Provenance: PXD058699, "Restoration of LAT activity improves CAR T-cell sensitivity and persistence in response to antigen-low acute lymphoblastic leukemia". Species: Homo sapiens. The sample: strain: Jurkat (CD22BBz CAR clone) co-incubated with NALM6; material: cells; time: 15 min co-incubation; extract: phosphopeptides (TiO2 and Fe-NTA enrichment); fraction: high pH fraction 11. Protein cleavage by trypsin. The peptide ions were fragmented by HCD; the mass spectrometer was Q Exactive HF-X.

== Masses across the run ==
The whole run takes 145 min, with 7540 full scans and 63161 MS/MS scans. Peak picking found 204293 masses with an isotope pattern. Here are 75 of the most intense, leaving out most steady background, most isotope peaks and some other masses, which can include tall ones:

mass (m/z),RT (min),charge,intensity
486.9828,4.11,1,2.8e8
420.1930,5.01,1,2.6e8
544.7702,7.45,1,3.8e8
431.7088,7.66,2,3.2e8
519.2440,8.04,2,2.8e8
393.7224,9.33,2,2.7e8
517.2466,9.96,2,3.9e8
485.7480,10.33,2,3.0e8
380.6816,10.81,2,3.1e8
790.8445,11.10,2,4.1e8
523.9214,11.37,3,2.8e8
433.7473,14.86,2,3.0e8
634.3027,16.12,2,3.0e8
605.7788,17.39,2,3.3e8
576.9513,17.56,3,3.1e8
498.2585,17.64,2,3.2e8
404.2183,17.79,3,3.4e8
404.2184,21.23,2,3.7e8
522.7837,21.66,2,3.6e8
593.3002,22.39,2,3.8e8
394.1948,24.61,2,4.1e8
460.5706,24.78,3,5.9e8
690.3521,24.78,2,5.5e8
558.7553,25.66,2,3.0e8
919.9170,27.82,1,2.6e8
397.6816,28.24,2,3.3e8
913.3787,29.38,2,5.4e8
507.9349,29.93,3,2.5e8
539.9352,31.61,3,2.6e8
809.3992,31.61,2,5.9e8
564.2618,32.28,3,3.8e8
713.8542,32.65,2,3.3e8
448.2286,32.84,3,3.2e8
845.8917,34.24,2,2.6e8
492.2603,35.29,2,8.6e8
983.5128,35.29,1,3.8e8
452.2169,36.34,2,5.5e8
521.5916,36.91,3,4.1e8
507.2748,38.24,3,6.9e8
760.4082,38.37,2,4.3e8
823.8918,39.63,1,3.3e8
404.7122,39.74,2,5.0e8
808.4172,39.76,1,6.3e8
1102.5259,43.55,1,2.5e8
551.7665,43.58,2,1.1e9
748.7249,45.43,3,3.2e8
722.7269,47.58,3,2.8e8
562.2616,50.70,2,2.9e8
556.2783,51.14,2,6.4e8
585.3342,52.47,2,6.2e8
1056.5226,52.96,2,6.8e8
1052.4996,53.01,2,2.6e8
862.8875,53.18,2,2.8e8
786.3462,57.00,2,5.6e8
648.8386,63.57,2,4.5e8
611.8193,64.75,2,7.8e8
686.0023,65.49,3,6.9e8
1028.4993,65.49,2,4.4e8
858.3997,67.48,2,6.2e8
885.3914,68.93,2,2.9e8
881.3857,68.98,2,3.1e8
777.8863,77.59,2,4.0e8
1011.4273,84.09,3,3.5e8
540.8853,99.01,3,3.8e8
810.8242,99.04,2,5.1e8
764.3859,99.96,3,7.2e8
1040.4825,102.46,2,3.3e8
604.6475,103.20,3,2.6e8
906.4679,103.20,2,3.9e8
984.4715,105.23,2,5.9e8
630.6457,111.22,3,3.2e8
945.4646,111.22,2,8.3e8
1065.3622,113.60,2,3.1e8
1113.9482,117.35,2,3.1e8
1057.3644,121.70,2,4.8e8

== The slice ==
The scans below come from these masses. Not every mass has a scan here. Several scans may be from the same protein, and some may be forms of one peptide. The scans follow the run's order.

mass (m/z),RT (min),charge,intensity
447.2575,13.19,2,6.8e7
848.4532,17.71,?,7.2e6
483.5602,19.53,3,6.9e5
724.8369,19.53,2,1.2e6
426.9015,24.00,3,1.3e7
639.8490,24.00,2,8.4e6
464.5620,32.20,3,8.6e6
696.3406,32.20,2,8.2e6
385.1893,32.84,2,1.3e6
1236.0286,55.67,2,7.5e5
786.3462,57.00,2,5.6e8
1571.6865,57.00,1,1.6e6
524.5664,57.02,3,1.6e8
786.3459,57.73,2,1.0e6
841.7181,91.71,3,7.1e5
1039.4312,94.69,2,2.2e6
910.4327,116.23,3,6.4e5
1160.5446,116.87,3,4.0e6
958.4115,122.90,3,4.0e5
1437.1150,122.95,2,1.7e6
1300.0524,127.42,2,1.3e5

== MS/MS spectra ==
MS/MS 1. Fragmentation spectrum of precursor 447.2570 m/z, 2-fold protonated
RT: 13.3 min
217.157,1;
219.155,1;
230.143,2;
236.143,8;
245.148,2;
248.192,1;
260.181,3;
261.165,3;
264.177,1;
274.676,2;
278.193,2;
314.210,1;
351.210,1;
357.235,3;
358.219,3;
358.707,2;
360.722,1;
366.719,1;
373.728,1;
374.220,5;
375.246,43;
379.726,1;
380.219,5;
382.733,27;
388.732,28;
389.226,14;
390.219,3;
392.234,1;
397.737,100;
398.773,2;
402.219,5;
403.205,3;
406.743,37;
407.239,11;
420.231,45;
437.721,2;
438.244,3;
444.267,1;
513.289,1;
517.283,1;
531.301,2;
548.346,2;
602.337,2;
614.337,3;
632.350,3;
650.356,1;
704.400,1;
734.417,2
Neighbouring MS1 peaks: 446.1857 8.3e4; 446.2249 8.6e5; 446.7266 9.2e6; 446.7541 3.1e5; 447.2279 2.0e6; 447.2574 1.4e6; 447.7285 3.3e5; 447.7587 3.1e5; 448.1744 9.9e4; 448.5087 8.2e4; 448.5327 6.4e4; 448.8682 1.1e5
Ion assignments: none
Candidate: no peptide assigned

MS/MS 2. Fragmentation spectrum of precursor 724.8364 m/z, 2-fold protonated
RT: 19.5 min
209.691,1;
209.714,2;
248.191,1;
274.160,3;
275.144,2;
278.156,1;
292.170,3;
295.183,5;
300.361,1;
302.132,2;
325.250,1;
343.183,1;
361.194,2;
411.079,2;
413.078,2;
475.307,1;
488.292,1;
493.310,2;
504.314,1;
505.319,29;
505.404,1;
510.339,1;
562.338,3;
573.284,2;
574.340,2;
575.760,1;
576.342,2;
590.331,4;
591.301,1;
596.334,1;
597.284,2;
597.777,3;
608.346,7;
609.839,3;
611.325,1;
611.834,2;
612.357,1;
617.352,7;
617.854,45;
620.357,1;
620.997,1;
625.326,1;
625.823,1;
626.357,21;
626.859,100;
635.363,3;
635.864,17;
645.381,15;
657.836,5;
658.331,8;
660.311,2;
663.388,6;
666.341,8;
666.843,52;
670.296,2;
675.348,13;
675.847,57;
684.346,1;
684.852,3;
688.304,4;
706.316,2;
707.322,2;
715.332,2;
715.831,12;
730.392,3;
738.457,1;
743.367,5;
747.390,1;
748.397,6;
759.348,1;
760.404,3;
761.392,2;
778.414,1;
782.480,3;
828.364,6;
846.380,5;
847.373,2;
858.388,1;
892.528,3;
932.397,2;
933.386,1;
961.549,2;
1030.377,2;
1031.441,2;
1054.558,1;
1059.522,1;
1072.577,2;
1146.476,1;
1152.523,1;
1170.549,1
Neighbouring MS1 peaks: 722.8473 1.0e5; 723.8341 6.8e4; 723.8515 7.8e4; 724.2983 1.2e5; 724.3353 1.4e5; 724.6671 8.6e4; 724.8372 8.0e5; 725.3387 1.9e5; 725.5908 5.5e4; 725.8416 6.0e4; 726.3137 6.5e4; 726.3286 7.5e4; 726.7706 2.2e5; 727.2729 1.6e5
Ion assignments:
y2 +NR(+6): 295.183
y4 +PI: 505.319
y6 +AS(ph): 743.367
y7 +D: 858.388
y10++ +R(+6)S(ph)K(+4): 660.311
b2 +ER(+6): 292.170
b4 +S(ph)K(+4): 591.301
b5 +D: 706.316
y2-NH3: 278.156
y4-NH3: 488.292
y5-H3PO4: 574.340
y6-H3PO4: 645.381
y7-H3PO4: 760.404
y8-H3PO4: 892.528
y9-H3PO4: 1059.522
y10-H3PO4++: 611.325
b2-H2O: 274.160
b2-NH3: 275.144
b3-H3PO4: 361.194
b4-H3PO4: 493.310
b4-H2O: 573.284
b5-H3PO4: 608.346
b5-H2O: 688.304
b6-H2O: 759.348
b7-H3PO4: 846.380
b10-H3PO4: 1170.549
precursor-H3PO4++: 675.847
precursor-H2O++: 715.831
Candidate: ER(+6)S(ph)K(+4)DAS(ph)PINR(+6)
Estimated confidence: 99%

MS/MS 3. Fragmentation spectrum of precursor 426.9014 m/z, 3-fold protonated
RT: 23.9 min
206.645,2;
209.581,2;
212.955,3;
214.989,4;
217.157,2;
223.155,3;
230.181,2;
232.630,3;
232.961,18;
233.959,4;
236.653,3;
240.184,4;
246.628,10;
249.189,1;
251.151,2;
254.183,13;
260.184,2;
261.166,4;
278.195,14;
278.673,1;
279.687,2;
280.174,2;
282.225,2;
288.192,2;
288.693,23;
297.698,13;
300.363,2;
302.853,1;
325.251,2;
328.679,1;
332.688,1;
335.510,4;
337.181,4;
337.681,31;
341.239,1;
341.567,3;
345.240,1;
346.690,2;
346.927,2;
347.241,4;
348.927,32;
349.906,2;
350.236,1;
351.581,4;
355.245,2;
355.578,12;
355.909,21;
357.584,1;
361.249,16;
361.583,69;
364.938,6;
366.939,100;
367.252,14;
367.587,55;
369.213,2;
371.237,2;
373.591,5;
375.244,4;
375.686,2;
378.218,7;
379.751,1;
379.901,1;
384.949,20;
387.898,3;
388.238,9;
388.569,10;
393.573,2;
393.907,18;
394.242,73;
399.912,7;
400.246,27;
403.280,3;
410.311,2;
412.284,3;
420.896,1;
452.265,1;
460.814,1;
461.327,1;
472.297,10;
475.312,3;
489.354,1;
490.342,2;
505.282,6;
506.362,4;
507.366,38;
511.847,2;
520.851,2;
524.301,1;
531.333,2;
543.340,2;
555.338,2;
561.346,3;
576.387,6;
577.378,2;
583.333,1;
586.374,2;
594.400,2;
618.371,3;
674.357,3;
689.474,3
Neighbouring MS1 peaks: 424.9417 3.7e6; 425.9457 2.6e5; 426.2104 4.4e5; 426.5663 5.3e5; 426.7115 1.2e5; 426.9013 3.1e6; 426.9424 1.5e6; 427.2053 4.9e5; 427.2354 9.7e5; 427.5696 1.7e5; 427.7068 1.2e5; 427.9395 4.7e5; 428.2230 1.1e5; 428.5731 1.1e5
Ion assignments:
y2 +PR(+6): 278.195
y3 +K(+4): 410.311
y4 +P: 507.366
y4++: 254.183
y5 +S(ph): 674.357
y5++: 337.681
b2 +R(+6)R(+6): 325.251
b3++ +S(ph): 246.628
y2-NH3: 261.166
y4-H2O: 489.354
y4-NH3: 490.342
y5-H3PO4: 576.387
y5-H3PO4++: 288.693
y5-H2O++: 328.679
y6-H3PO4: 689.474
y6-H3PO4++: 345.240
b7-H3PO4++: 452.265
precursor-H3PO4+++: 394.242
precursor-H2O+++: 420.896
Candidate: R(+6)R(+6)S(ph)LS(ph)PK(+4)PR(+6)
Estimated confidence: 99%

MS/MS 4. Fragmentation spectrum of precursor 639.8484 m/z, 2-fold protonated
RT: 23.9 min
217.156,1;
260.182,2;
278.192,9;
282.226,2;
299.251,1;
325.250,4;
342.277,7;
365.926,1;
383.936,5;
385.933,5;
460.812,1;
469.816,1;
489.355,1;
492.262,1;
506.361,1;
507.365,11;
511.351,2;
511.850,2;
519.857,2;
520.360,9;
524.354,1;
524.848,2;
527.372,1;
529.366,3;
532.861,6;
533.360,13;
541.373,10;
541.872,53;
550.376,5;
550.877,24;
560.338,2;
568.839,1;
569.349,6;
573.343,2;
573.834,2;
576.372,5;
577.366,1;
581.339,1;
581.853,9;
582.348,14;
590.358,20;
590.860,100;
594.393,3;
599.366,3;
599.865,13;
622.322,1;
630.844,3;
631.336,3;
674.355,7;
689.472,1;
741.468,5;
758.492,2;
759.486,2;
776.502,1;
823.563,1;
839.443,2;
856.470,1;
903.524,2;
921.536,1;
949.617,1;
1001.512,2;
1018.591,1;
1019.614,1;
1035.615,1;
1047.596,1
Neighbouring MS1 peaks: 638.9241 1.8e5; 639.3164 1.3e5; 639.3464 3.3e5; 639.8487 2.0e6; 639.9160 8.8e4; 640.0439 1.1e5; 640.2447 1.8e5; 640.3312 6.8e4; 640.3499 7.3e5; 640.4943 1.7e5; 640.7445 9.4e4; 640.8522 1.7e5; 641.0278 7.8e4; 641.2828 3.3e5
Same neutral mass as scan 3, at another charge and at about the same time. The peaks in common include that scan's b2, y2 and y4.
Ion assignments:
y2 +PR(+6): 278.192
y4 +PK(+4): 507.365
b2 +R(+6)R(+6): 325.250
b7: 1001.512
y2-H2O: 260.182
y4-H2O: 489.355
y6-H3PO4: 689.472
y7-H3PO4: 856.470
y8-H3PO4: 1018.591
b7-H3PO4: 903.524
precursor-H3PO4++: 590.860
precursor-H2O++: 630.844
precursor-NH3++: 631.336
Candidate: R(+6)R(+6)S(ph)LS(ph)PK(+4)PR(+6)
Estimated confidence: 90%

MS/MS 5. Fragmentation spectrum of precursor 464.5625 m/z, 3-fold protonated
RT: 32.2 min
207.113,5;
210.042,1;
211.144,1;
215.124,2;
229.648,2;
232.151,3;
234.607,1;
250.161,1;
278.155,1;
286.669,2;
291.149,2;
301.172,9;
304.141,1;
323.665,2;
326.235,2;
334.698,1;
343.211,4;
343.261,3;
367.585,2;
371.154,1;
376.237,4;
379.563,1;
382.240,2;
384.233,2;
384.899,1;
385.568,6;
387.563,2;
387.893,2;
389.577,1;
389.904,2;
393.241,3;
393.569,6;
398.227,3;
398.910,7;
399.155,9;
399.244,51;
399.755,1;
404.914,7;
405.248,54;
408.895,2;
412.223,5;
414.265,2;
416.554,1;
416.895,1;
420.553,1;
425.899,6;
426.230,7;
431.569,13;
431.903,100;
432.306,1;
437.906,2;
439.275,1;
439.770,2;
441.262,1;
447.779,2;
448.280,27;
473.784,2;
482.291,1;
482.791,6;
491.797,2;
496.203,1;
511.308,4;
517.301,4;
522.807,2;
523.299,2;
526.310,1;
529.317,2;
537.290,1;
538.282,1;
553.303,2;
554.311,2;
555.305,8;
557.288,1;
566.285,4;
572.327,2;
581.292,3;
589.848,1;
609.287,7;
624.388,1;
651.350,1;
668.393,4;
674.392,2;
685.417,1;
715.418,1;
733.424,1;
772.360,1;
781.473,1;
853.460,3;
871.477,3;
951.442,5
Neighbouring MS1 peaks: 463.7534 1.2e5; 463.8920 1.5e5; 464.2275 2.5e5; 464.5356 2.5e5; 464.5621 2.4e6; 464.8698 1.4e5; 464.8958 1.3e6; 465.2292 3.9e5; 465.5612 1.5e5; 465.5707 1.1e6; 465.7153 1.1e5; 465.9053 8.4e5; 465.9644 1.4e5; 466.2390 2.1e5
Ion assignments:
y2 +R(+6)R(+6): 343.261
y3++ +D: 229.648
y4 +N: 572.327
y4++: 286.669
y5 +L: 685.417
y5++: 343.211
y6++ +L: 399.755
y7++ +P: 448.280
y9+++ +R(+6)S(ph): 408.895
y2-NH3: 326.235
y3-NH3: 441.262
y4-NH3: 555.305
y4-NH3++: 278.155
y5-NH3: 668.393
y5-NH3++: 334.698
y6-NH3: 781.473
y7-H2O++: 439.275
y7-NH3++: 439.770
y8-H3PO4++: 482.791
b2-H3PO4: 232.151
b4-H3PO4: 496.203
b5-H3PO4: 609.287
b8-H3PO4: 951.442
b9-H3PO4++: 557.288
precursor-H3PO4+++: 431.903
internal-PL: 211.144
internal-PLLND: 553.303
internal-PLLNDR(+6): 715.418
Candidate: S(ph)R(+6)S(ph)PLLNDR(+6)R(+6)
Estimated confidence: 99%

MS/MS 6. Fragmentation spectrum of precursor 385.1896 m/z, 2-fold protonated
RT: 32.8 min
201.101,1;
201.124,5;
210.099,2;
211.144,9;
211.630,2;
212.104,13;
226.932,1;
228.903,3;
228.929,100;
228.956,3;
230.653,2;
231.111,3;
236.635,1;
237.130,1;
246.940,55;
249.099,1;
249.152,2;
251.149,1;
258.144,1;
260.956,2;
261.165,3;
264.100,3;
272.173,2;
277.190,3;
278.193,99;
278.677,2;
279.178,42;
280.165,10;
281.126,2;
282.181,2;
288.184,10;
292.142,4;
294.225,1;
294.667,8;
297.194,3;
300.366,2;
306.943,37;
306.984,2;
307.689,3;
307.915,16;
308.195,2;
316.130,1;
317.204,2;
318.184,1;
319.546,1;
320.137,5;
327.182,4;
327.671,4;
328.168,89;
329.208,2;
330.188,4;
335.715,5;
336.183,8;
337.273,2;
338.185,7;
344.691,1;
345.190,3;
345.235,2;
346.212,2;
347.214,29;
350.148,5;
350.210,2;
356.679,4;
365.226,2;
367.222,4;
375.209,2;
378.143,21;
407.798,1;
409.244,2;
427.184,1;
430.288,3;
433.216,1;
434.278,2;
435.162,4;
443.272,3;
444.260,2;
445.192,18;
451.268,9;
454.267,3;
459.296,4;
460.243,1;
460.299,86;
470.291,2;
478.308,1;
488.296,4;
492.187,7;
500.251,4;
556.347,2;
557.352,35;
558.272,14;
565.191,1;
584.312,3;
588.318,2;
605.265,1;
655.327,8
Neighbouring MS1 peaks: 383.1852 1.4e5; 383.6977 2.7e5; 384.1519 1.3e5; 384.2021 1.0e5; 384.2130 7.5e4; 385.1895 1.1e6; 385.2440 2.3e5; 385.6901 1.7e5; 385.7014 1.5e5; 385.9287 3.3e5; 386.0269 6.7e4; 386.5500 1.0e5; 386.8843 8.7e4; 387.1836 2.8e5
Ion assignments:
y2 +PR(+6): 278.193
y3 +S(ph): 445.192
y4 +L: 558.272
y5 +P: 655.327
y5++: 328.168
y6++ +G: 356.679
b3 +GGP: 212.104
b5 +LS(ph): 492.187
y2-NH3: 261.165
y3-H3PO4: 347.214
y3-H2O: 427.184
y4-H3PO4: 460.299
y4-H3PO4++: 230.653
y5-H3PO4: 557.352
y5-H3PO4++: 279.178
y6-H3PO4++: 307.689
internal-PL: 211.144
internal-PLS(ph): 378.143
internal-GPLS(ph): 435.162
Candidate: GGPLS(ph)PR(+6)
Estimated confidence: 99%

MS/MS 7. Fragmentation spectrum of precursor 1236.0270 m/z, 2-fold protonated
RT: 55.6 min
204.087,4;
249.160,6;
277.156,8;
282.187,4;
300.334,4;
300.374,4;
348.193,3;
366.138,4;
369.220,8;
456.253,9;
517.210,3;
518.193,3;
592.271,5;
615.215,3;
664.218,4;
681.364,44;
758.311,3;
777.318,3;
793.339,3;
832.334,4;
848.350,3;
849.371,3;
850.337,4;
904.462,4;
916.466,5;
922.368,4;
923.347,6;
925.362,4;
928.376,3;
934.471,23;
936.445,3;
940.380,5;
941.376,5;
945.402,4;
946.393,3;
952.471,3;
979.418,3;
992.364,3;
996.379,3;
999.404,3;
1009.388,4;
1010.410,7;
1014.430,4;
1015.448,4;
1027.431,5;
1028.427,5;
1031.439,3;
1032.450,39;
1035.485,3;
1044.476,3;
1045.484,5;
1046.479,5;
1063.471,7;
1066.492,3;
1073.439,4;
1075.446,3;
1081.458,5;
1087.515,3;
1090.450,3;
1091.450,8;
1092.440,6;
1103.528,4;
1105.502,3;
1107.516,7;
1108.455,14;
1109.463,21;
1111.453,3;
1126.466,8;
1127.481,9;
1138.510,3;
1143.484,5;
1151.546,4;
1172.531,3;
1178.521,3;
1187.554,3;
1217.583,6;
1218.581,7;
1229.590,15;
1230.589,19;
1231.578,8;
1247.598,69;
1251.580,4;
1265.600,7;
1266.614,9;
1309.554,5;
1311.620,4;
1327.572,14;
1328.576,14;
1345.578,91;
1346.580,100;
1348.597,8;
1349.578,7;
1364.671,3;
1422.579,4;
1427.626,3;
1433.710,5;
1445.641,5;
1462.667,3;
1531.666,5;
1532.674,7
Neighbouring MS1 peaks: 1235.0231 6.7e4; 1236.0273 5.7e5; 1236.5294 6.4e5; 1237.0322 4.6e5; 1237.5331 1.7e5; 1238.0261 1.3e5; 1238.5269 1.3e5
Ion assignments:
y2 +TR(+6): 282.187
y3 +S: 369.220
y4 +S: 456.253
y6 +PQ: 681.364
y9 +PSS(ph): 1032.450
y12 +PSE: 1345.578
y14 +SV: 1531.666
b2 +YL: 277.156
b3 +A: 348.193
b7: 793.339
b8 +M(ox): 940.380
b10 +SV: 1126.466
y9-H3PO4: 934.471
y9-H2O: 1014.430
y10-H2O: 1143.484
y12-H3PO4: 1247.598
y12-H2O: 1327.572
y13-NH3: 1427.626
y14-H3PO4: 1433.710
y21-H3PO4++: 1105.502
b8-H2O: 922.368
b8-NH3: 923.347
b9-H2O: 1009.388
b10-H2O: 1108.455
b13-NH3: 1422.579
a2: 249.160
b8 iso1: 941.376
y12-H2O iso1: 1328.576
y12 iso1: 1346.580
y14 iso1: 1532.674
Candidate: YLAEDSNM(ox)SVPSEPSS(ph)PQSSTR(+6)
Estimated confidence: 95%

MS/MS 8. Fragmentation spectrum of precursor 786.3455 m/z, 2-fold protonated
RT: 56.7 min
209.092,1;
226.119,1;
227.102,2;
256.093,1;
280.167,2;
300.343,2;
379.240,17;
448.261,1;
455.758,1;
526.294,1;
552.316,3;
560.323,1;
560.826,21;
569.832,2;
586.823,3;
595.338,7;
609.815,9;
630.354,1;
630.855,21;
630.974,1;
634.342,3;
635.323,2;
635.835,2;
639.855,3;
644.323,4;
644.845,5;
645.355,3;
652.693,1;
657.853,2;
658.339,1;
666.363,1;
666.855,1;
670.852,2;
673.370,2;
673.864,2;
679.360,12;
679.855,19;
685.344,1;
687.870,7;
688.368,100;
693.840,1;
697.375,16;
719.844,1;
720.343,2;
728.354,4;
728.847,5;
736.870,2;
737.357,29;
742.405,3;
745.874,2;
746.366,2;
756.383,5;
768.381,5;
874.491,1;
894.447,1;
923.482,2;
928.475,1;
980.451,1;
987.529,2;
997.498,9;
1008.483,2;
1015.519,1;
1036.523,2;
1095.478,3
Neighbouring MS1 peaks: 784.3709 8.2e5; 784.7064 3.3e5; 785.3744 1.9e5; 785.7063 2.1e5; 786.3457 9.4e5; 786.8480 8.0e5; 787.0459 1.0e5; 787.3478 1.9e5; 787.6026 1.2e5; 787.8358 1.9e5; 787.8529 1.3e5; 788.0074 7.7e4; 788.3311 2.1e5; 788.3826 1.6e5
Ion assignments:
y3 +PTR(+6): 379.240
y6 +R(+6)WS(ph): 894.447
y7 +N: 1008.483
y9++ +PI: 609.815
y4-H3PO4: 448.261
y5-H3PO4: 634.342
y7-H3PO4++: 455.758
y9-H3PO4++: 560.826
y10-H3PO4++: 644.323
y11-H3PO4++: 679.855
b3-H3PO4: 256.093
b7-H3PO4: 742.405
b8-H3PO4: 928.475
b9-H3PO4: 1095.478
precursor-H3PO4++: 737.357
Candidate: DAS(ph)PINR(+6)WS(ph)PTR(+6)
Estimated confidence: 99%

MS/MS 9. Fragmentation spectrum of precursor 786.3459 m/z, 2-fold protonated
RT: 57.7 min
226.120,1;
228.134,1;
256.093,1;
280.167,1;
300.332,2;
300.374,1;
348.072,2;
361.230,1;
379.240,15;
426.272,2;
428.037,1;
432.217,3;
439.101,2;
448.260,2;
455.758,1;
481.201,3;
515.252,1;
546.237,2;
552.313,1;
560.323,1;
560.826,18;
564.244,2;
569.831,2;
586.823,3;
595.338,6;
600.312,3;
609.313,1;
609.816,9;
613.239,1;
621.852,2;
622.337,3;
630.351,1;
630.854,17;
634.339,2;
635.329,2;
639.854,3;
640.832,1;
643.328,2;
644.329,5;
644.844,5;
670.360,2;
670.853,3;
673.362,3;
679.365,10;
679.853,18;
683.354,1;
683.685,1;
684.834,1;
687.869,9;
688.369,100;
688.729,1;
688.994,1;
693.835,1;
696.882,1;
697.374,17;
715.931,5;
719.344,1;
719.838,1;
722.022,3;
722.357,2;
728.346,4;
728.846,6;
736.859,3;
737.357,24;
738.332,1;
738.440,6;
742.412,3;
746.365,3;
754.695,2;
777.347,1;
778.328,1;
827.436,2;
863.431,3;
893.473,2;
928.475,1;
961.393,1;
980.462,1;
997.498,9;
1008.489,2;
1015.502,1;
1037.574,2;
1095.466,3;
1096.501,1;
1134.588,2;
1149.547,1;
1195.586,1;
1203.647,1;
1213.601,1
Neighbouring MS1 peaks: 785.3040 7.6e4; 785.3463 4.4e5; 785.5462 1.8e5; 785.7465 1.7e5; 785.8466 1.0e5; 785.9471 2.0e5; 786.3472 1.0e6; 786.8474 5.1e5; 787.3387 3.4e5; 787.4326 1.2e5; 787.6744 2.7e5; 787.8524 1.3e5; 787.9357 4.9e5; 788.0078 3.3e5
The same precursor as scan 8. The peaks in common include scan 8's y3, y7 and y9++.
Ion assignments:
y3 +PTR(+6): 379.240
y4 +S(ph): 546.237
y7 +NR(+6)W: 1008.489
y9++ +PI: 609.816
y3-H2O: 361.230
y4-H3PO4: 448.260
y5-H3PO4: 634.339
y7-H3PO4++: 455.758
y9-H3PO4++: 560.826
y10-H3PO4++: 644.329
y11-H3PO4++: 679.853
y11-H2O++: 719.838
b3-H3PO4: 256.093
b8-H3PO4: 928.475
b9-H3PO4: 1095.466
precursor-H3PO4++: 737.357
precursor-H2O++: 777.347
Candidate: DAS(ph)PINR(+6)WS(ph)PTR(+6)
Estimated confidence: 98%

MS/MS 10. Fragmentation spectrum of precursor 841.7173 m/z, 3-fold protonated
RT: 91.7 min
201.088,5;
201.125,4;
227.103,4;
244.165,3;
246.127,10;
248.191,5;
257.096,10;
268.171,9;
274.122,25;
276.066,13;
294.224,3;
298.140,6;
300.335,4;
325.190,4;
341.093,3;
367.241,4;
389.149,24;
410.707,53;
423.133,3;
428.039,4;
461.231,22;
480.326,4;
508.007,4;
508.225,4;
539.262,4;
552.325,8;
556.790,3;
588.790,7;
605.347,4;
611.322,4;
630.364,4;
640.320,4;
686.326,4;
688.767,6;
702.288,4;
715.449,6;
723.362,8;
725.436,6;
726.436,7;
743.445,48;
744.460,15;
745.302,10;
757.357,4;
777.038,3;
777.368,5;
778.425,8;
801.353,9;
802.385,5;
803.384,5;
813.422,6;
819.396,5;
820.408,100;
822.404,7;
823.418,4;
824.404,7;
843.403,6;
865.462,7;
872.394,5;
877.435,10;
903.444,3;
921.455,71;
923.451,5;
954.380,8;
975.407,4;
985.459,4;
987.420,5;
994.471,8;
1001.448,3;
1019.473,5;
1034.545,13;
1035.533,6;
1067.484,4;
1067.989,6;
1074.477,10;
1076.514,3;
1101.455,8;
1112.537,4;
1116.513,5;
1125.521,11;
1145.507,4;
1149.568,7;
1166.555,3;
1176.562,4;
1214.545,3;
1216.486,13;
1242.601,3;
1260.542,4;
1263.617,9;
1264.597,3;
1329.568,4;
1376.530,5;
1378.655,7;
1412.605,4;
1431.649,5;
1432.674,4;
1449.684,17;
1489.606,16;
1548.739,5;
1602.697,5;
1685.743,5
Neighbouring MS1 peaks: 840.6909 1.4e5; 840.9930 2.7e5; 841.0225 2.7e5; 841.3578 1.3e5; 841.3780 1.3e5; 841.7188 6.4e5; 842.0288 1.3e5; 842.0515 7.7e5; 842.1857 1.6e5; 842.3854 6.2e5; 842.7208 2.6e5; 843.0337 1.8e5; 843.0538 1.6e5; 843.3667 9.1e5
Ion assignments:
y2 +SR(+6): 268.171
y3 +V: 367.241
y4 +L: 480.326
y5 +Y(ph): 723.362
y6 +P: 820.408
y6++: 410.707
y7 +T: 921.455
y7++: 461.231
y8 +I: 1034.545
y9 +D: 1149.568
y10 +N: 1263.617
y11 +D: 1378.655
y12 +A: 1449.684
y13 +V: 1548.739
y14++ +H: 843.403
y18++: 994.471
y19++ +F: 1067.989
y20++ +D: 1125.521
b2 +LC(cam): 274.122
b3 +D: 389.149
b9: 975.407
b10 +V: 1074.477
b11 +A: 1145.507
b12 +D: 1260.542
b14 +ND: 1489.606
b14++: 745.302
b15 +I: 1602.697
y6-H2O: 802.385
y6-NH3: 803.384
y7-H2O: 903.444
y12-H2O: 1431.649
y18-H2O++: 985.459
y20-H2O++: 1116.513
b16-H2O: 1685.743
a2: 246.127
internal-C(cam)D: 276.066
internal-PY(ph): 341.093
internal-C(cam)DF: 423.133
Candidate: LC(cam)DFGSASHVADNDITPY(ph)LVSR(+6)
Estimated confidence: 99%

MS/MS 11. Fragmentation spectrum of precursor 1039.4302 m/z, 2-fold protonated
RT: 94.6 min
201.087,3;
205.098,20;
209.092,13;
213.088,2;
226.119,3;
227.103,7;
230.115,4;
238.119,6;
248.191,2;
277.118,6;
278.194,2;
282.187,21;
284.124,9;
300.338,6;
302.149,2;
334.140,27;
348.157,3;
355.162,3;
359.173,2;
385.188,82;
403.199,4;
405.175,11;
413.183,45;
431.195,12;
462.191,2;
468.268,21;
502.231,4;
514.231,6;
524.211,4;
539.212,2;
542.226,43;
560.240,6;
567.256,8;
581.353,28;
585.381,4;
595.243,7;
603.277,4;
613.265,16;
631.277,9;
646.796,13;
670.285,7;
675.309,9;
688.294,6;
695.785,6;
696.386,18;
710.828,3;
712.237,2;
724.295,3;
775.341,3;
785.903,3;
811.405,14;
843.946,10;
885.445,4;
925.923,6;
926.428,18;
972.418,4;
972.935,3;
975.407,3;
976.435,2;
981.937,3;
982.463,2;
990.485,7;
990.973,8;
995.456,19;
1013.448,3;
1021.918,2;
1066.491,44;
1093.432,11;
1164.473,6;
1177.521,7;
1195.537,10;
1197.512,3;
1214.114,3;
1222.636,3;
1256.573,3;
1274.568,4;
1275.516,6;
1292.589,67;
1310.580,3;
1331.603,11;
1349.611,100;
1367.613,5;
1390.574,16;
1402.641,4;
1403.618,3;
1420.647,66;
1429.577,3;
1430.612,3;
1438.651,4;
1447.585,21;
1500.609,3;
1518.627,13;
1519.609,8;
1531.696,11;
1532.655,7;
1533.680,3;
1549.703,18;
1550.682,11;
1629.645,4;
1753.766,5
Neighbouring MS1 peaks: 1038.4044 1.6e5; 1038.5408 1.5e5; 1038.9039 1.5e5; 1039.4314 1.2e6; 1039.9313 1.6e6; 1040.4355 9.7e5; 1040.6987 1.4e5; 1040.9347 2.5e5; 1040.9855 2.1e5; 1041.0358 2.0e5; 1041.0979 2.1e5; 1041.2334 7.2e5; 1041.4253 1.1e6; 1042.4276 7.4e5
Ion assignments:
y2 +TR(+6): 282.187
y3 +W: 468.268
y4 +L: 581.353
y5 +D: 696.386
y6 +D: 811.405
y7 +D: 926.428
y8 +S(ph): 1093.432
y9 +A: 1164.473
y11 +PE: 1390.574
y11++: 695.785
y12 +G: 1447.585
y12++: 724.295
y13 +A: 1518.627
b2 +EP: 227.103
b3 +G: 284.124
b4 +F: 431.195
b5 +E: 560.240
b6 +A: 631.277
b7 +G: 688.294
y8-H3PO4: 995.456
y9-H3PO4: 1066.491
y10-H3PO4: 1195.537
y10-H2O: 1275.516
y11-H3PO4: 1292.589
y11-H3PO4++: 646.796
y12-H3PO4: 1349.611
y12-H2O: 1429.577
y12-H3PO4++: 675.309
y13-H3PO4: 1420.647
y13-H2O: 1500.609
y13-H3PO4++: 710.828
y14-H3PO4: 1549.703
y14-H2O: 1629.645
y14-H3PO4++: 775.341
y16-H3PO4: 1753.766
y17-H3PO4++: 925.923
b2-H2O: 209.092
b4-H2O: 413.183
b5-H2O: 542.226
b6-H2O: 613.265
b7-H2O: 670.285
a4: 403.199
a6: 603.277
internal-EA: 201.087
internal-GF: 205.098
internal-AGP: 226.119
internal-FE: 277.118
internal-PGF: 302.149
internal-GFE: 334.140
internal-FEA: 348.157
internal-EAGP: 355.162
internal-GFEA: 405.175
internal-PGFEA: 502.231
Candidate: EPGFEAGPEAS(ph)DDDLWTR(+6)
Estimated confidence: 99%

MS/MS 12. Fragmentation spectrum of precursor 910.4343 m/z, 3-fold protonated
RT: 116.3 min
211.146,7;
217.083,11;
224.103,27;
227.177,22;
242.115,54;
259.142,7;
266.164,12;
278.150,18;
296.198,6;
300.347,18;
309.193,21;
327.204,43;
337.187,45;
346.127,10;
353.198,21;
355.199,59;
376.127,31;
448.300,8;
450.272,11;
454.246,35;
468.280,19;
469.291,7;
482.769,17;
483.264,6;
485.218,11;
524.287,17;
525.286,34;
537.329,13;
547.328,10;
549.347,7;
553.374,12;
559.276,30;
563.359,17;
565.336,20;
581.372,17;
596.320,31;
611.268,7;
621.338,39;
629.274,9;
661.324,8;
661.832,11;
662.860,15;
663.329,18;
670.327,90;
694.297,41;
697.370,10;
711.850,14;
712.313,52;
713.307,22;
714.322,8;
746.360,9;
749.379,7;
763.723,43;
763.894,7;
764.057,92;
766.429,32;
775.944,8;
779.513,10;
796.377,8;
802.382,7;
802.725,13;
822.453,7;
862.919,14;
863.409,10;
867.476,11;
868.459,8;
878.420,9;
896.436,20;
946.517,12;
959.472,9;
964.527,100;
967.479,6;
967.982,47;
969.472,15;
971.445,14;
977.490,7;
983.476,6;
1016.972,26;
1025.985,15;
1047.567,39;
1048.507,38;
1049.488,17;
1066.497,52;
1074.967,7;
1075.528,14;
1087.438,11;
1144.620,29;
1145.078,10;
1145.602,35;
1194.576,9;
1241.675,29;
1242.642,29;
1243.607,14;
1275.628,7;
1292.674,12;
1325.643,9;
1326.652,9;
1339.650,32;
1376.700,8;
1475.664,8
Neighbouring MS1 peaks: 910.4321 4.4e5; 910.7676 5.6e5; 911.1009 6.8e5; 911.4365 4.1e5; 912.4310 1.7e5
Ion assignments:
y5: 712.313
y8 +VVG: 967.479
y17++: 1074.967
b3 +SPG: 242.115
b4 +I: 355.199
b5 +L: 468.280
b6 +I: 581.372
y5-H2O: 694.297
y17-H3PO4++: 1025.985
b3-H2O: 224.103
b4-H2O: 337.187
b5-H2O: 450.272
b6-H2O: 563.359
b12-NH3++: 661.324
a4: 327.204
a6: 553.374
b12-NH3++ iso1: 661.832
Candidate: SPGILIM(ox)TS(ph)SVRNFYVVGRAWIS(ph)
Estimated confidence: 10%
Alternatives: SPGILIM(ox)TS(ph)S(ph)VRNFYVVGRAWIS, 10%; SPGILIM(ox)T(ph)S(ph)SVRNFYVVGRAWIS, 5%; SPGILIM(ox)TSS(ph)VRNFYVVGRAWIS(ph), 5%
Same sequence; the site is what is uncertain.

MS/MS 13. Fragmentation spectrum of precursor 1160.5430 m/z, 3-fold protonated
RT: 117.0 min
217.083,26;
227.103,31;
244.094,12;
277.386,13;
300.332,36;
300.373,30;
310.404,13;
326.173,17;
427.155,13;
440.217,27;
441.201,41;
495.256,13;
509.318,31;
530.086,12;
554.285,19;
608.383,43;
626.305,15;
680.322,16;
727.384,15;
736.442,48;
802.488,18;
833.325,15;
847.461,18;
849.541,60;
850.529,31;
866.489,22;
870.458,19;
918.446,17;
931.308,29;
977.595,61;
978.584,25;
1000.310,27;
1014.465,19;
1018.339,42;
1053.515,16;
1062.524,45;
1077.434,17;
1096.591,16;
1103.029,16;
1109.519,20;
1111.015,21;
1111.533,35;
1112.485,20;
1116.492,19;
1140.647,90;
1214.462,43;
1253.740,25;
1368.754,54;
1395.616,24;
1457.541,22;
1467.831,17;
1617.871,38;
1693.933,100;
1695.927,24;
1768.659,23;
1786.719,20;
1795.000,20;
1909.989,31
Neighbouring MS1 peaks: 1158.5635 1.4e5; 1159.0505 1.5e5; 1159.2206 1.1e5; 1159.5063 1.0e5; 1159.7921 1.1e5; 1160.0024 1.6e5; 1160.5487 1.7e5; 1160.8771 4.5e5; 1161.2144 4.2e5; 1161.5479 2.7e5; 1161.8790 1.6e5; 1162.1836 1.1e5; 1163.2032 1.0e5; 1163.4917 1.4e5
Ion assignments:
y4: 509.318
y5 +V: 608.383
y6 +Q: 736.442
y7 +L: 849.541
y8 +Q: 977.595
y9 +Y: 1140.647
y10 +L: 1253.740
y11 +D: 1368.754
y12 +V: 1467.831
y14 +PE: 1693.933
y14++: 847.461
y15 +T: 1795.000
y16 +D: 1909.989
b9: 931.308
b10 +S: 1018.339
b12 +PV: 1214.462
b14 +QD: 1457.541
b17 +IDT: 1786.719
b9-H3PO4: 833.325
b10-H2O: 1000.310
b12-H3PO4: 1116.492
b17-H2O: 1768.659
internal-DT: 217.083
internal-PE: 227.103
internal-QD: 244.094
internal-PEV: 326.173
internal-PVQD: 440.217
internal-PEVD: 441.201
internal-PEVDL: 554.285
Candidate: K(+4)GS(ph)DDDGGDSPVQDIDTPEVDLYQLQVNTLR(+6)
Estimated confidence: 90%
Alternatives: K(+4)GSDDDGGDS(ph)PVQDIDTPEVDLYQLQVNTLR(+6), 5%
Same sequence; the site is what is uncertain.

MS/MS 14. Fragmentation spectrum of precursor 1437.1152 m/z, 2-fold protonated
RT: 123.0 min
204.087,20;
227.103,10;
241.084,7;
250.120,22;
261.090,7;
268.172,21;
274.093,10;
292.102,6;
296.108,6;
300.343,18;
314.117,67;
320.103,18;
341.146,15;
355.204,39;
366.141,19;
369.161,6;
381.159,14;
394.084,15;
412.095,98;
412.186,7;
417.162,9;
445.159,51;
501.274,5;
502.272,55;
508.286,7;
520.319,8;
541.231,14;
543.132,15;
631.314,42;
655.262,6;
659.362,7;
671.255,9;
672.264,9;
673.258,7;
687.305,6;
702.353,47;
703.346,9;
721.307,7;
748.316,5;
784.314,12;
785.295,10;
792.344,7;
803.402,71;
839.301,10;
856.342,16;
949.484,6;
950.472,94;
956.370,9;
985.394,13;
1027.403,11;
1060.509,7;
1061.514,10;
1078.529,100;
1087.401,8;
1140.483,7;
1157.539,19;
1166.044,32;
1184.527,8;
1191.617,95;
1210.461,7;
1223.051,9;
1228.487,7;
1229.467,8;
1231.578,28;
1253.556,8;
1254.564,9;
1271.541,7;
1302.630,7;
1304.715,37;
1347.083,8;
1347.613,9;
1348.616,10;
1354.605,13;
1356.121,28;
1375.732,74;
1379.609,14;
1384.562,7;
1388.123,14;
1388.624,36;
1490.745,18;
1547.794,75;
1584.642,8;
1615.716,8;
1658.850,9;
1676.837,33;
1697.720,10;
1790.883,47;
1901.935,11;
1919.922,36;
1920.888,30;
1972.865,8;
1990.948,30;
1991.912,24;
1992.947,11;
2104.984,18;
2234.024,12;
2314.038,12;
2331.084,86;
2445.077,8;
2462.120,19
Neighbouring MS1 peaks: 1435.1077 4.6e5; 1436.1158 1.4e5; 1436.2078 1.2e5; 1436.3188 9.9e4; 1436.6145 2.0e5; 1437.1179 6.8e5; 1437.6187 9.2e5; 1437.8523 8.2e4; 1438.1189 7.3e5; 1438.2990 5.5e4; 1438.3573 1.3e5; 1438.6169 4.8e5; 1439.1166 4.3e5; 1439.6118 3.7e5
Ion assignments:
y2 +SR(+6): 268.172
y3 +S: 355.204
y4 +F: 502.272
y5 +E: 631.314
y6 +A: 702.353
y7 +T: 803.402
y8 +F: 950.472
y9 +Q: 1078.529
y10 +L: 1191.617
y11 +L: 1304.715
y12 +A: 1375.732
y13 +D: 1490.745
y14 +G: 1547.794
y15 +E: 1676.837
y16 +N: 1790.883
y17 +E: 1919.922
y18 +A: 1990.948
y19 +N: 2104.984
y20 +E: 2234.024
y21 +P: 2331.084
y21++: 1166.044
y22 +M: 2462.120
y22++: 1231.578
b3 +S(ph)PM(ox): 412.095
b4 +M: 543.132
y9-H2O: 1060.509
y9-NH3: 1061.514
y21-NH3: 2314.038
y21-NH3++: 1157.539
y22-NH3: 2445.077
y22-NH3++: 1223.051
b3-H3PO4: 314.117
b3-H2O: 394.084
b4-H3PO4: 445.159
b6-H3PO4: 671.255
b7-H3PO4: 785.295
b8-H3PO4: 856.342
b9-H3PO4: 985.394
b15-H3PO4: 1584.642
b16-H3PO4: 1697.720
b18-H3PO4: 1972.865
precursor-H3PO4++: 1388.123
internal-PE: 227.103
internal-PEN: 341.146
internal-PENA: 412.186
precursor-H3PO4++ iso1: 1388.624
Candidate: S(ph)PM(ox)MPENAENEGDALLQFTAEFSSR(+6)
Estimated confidence: 99%

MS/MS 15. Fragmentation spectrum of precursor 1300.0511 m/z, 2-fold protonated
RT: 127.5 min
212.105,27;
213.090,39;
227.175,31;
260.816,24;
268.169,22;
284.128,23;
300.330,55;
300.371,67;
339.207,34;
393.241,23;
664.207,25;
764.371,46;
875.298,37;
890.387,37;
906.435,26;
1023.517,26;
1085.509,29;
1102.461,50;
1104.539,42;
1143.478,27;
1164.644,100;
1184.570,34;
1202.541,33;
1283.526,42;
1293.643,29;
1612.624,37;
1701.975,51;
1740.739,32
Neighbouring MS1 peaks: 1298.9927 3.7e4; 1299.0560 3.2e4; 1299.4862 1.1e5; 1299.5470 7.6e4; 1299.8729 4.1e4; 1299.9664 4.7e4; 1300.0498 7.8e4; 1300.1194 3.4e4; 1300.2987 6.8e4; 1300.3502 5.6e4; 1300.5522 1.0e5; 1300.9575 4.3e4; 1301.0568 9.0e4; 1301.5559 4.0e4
Ion assignments:
y3 +SAR(+6): 339.207
y6 +YFD: 764.371
y8 +AA: 906.435
y10 +MF: 1184.570
b2 +LL: 227.175
y19-H3PO4++: 1102.461
b11-H3PO4: 1202.541
Candidate: LLAPDMFTES(ph)DDMFAAYFDSAR(+6)
Estimated confidence: 65%
Alternatives: LLAPDMFT(ph)ESDDMFAAYFDSAR(+6), 20%
Same sequence; the site is what is uncertain.

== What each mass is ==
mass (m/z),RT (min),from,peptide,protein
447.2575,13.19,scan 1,not assigned,-
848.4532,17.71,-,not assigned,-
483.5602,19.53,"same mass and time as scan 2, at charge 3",ER(+6)S(ph)K(+4)DAS(ph)PINR(+6),PRP4K
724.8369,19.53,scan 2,ER(+6)S(ph)K(+4)DAS(ph)PINR(+6),PRP4K
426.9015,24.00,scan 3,R(+6)R(+6)S(ph)LS(ph)PK(+4)PR(+6),PRP4K
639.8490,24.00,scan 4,R(+6)R(+6)S(ph)LS(ph)PK(+4)PR(+6),PRP4K
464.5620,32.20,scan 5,S(ph)R(+6)S(ph)PLLNDR(+6)R(+6),PRP4K
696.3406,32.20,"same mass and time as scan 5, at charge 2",S(ph)R(+6)S(ph)PLLNDR(+6)R(+6),PRP4K
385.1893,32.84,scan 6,GGPLS(ph)PR(+6),TNRC18
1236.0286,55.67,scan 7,YLAEDSNM(ox)SVPSEPSS(ph)PQSSTR(+6),PRP4K
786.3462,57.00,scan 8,DAS(ph)PINR(+6)WS(ph)PTR(+6),PRP4K
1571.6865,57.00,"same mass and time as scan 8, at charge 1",DAS(ph)PINR(+6)WS(ph)PTR(+6),PRP4K
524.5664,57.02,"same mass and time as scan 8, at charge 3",DAS(ph)PINR(+6)WS(ph)PTR(+6),PRP4K
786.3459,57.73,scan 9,DAS(ph)PINR(+6)WS(ph)PTR(+6),PRP4K
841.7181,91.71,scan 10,LC(cam)DFGSASHVADNDITPY(ph)LVSR(+6),PRP4K
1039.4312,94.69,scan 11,EPGFEAGPEAS(ph)DDDLWTR(+6),TNRC18
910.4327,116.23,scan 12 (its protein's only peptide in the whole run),SPGILIM(ox)TS(ph)SVRNFYVVGRAWIS(ph) (only a guess),"MTRF1, if the peptide is right (rests on one peptide)"
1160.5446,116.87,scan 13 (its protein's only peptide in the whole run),K(+4)GS(ph)DDDGGDSPVQDIDTPEVDLYQLQVNTLR(+6) (site uncertain),SAP30 (rests on one peptide)
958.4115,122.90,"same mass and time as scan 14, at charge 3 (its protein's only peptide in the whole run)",S(ph)PM(ox)MPENAENEGDALLQFTAEFSSR(+6),FAF1 (rests on one peptide)
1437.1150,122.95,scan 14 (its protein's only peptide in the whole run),S(ph)PM(ox)MPENAENEGDALLQFTAEFSSR(+6),FAF1 (rests on one peptide)
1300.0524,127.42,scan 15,LLAPDMFTES(ph)DDMFAAYFDSAR(+6) (site uncertain),PRP4K

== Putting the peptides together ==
- Scans 2, 3, 4, 5, 7, 8, 9, 10 and 15: 7 peptides of Serine/threonine-protein kinase PRP4 homolog (PRP4K, Q13523). These scans cover residues 352-360, 366-375, 425-440, 554-575, 627-648 and 832-853 of its 1007 residues.
- Scans 6 and 11: 2 peptides of Trinucleotide repeat-containing gene 18 protein (TNRC18, O15417). These scans cover residues 1979-1996 and 2029-2035 of its 2968 residues.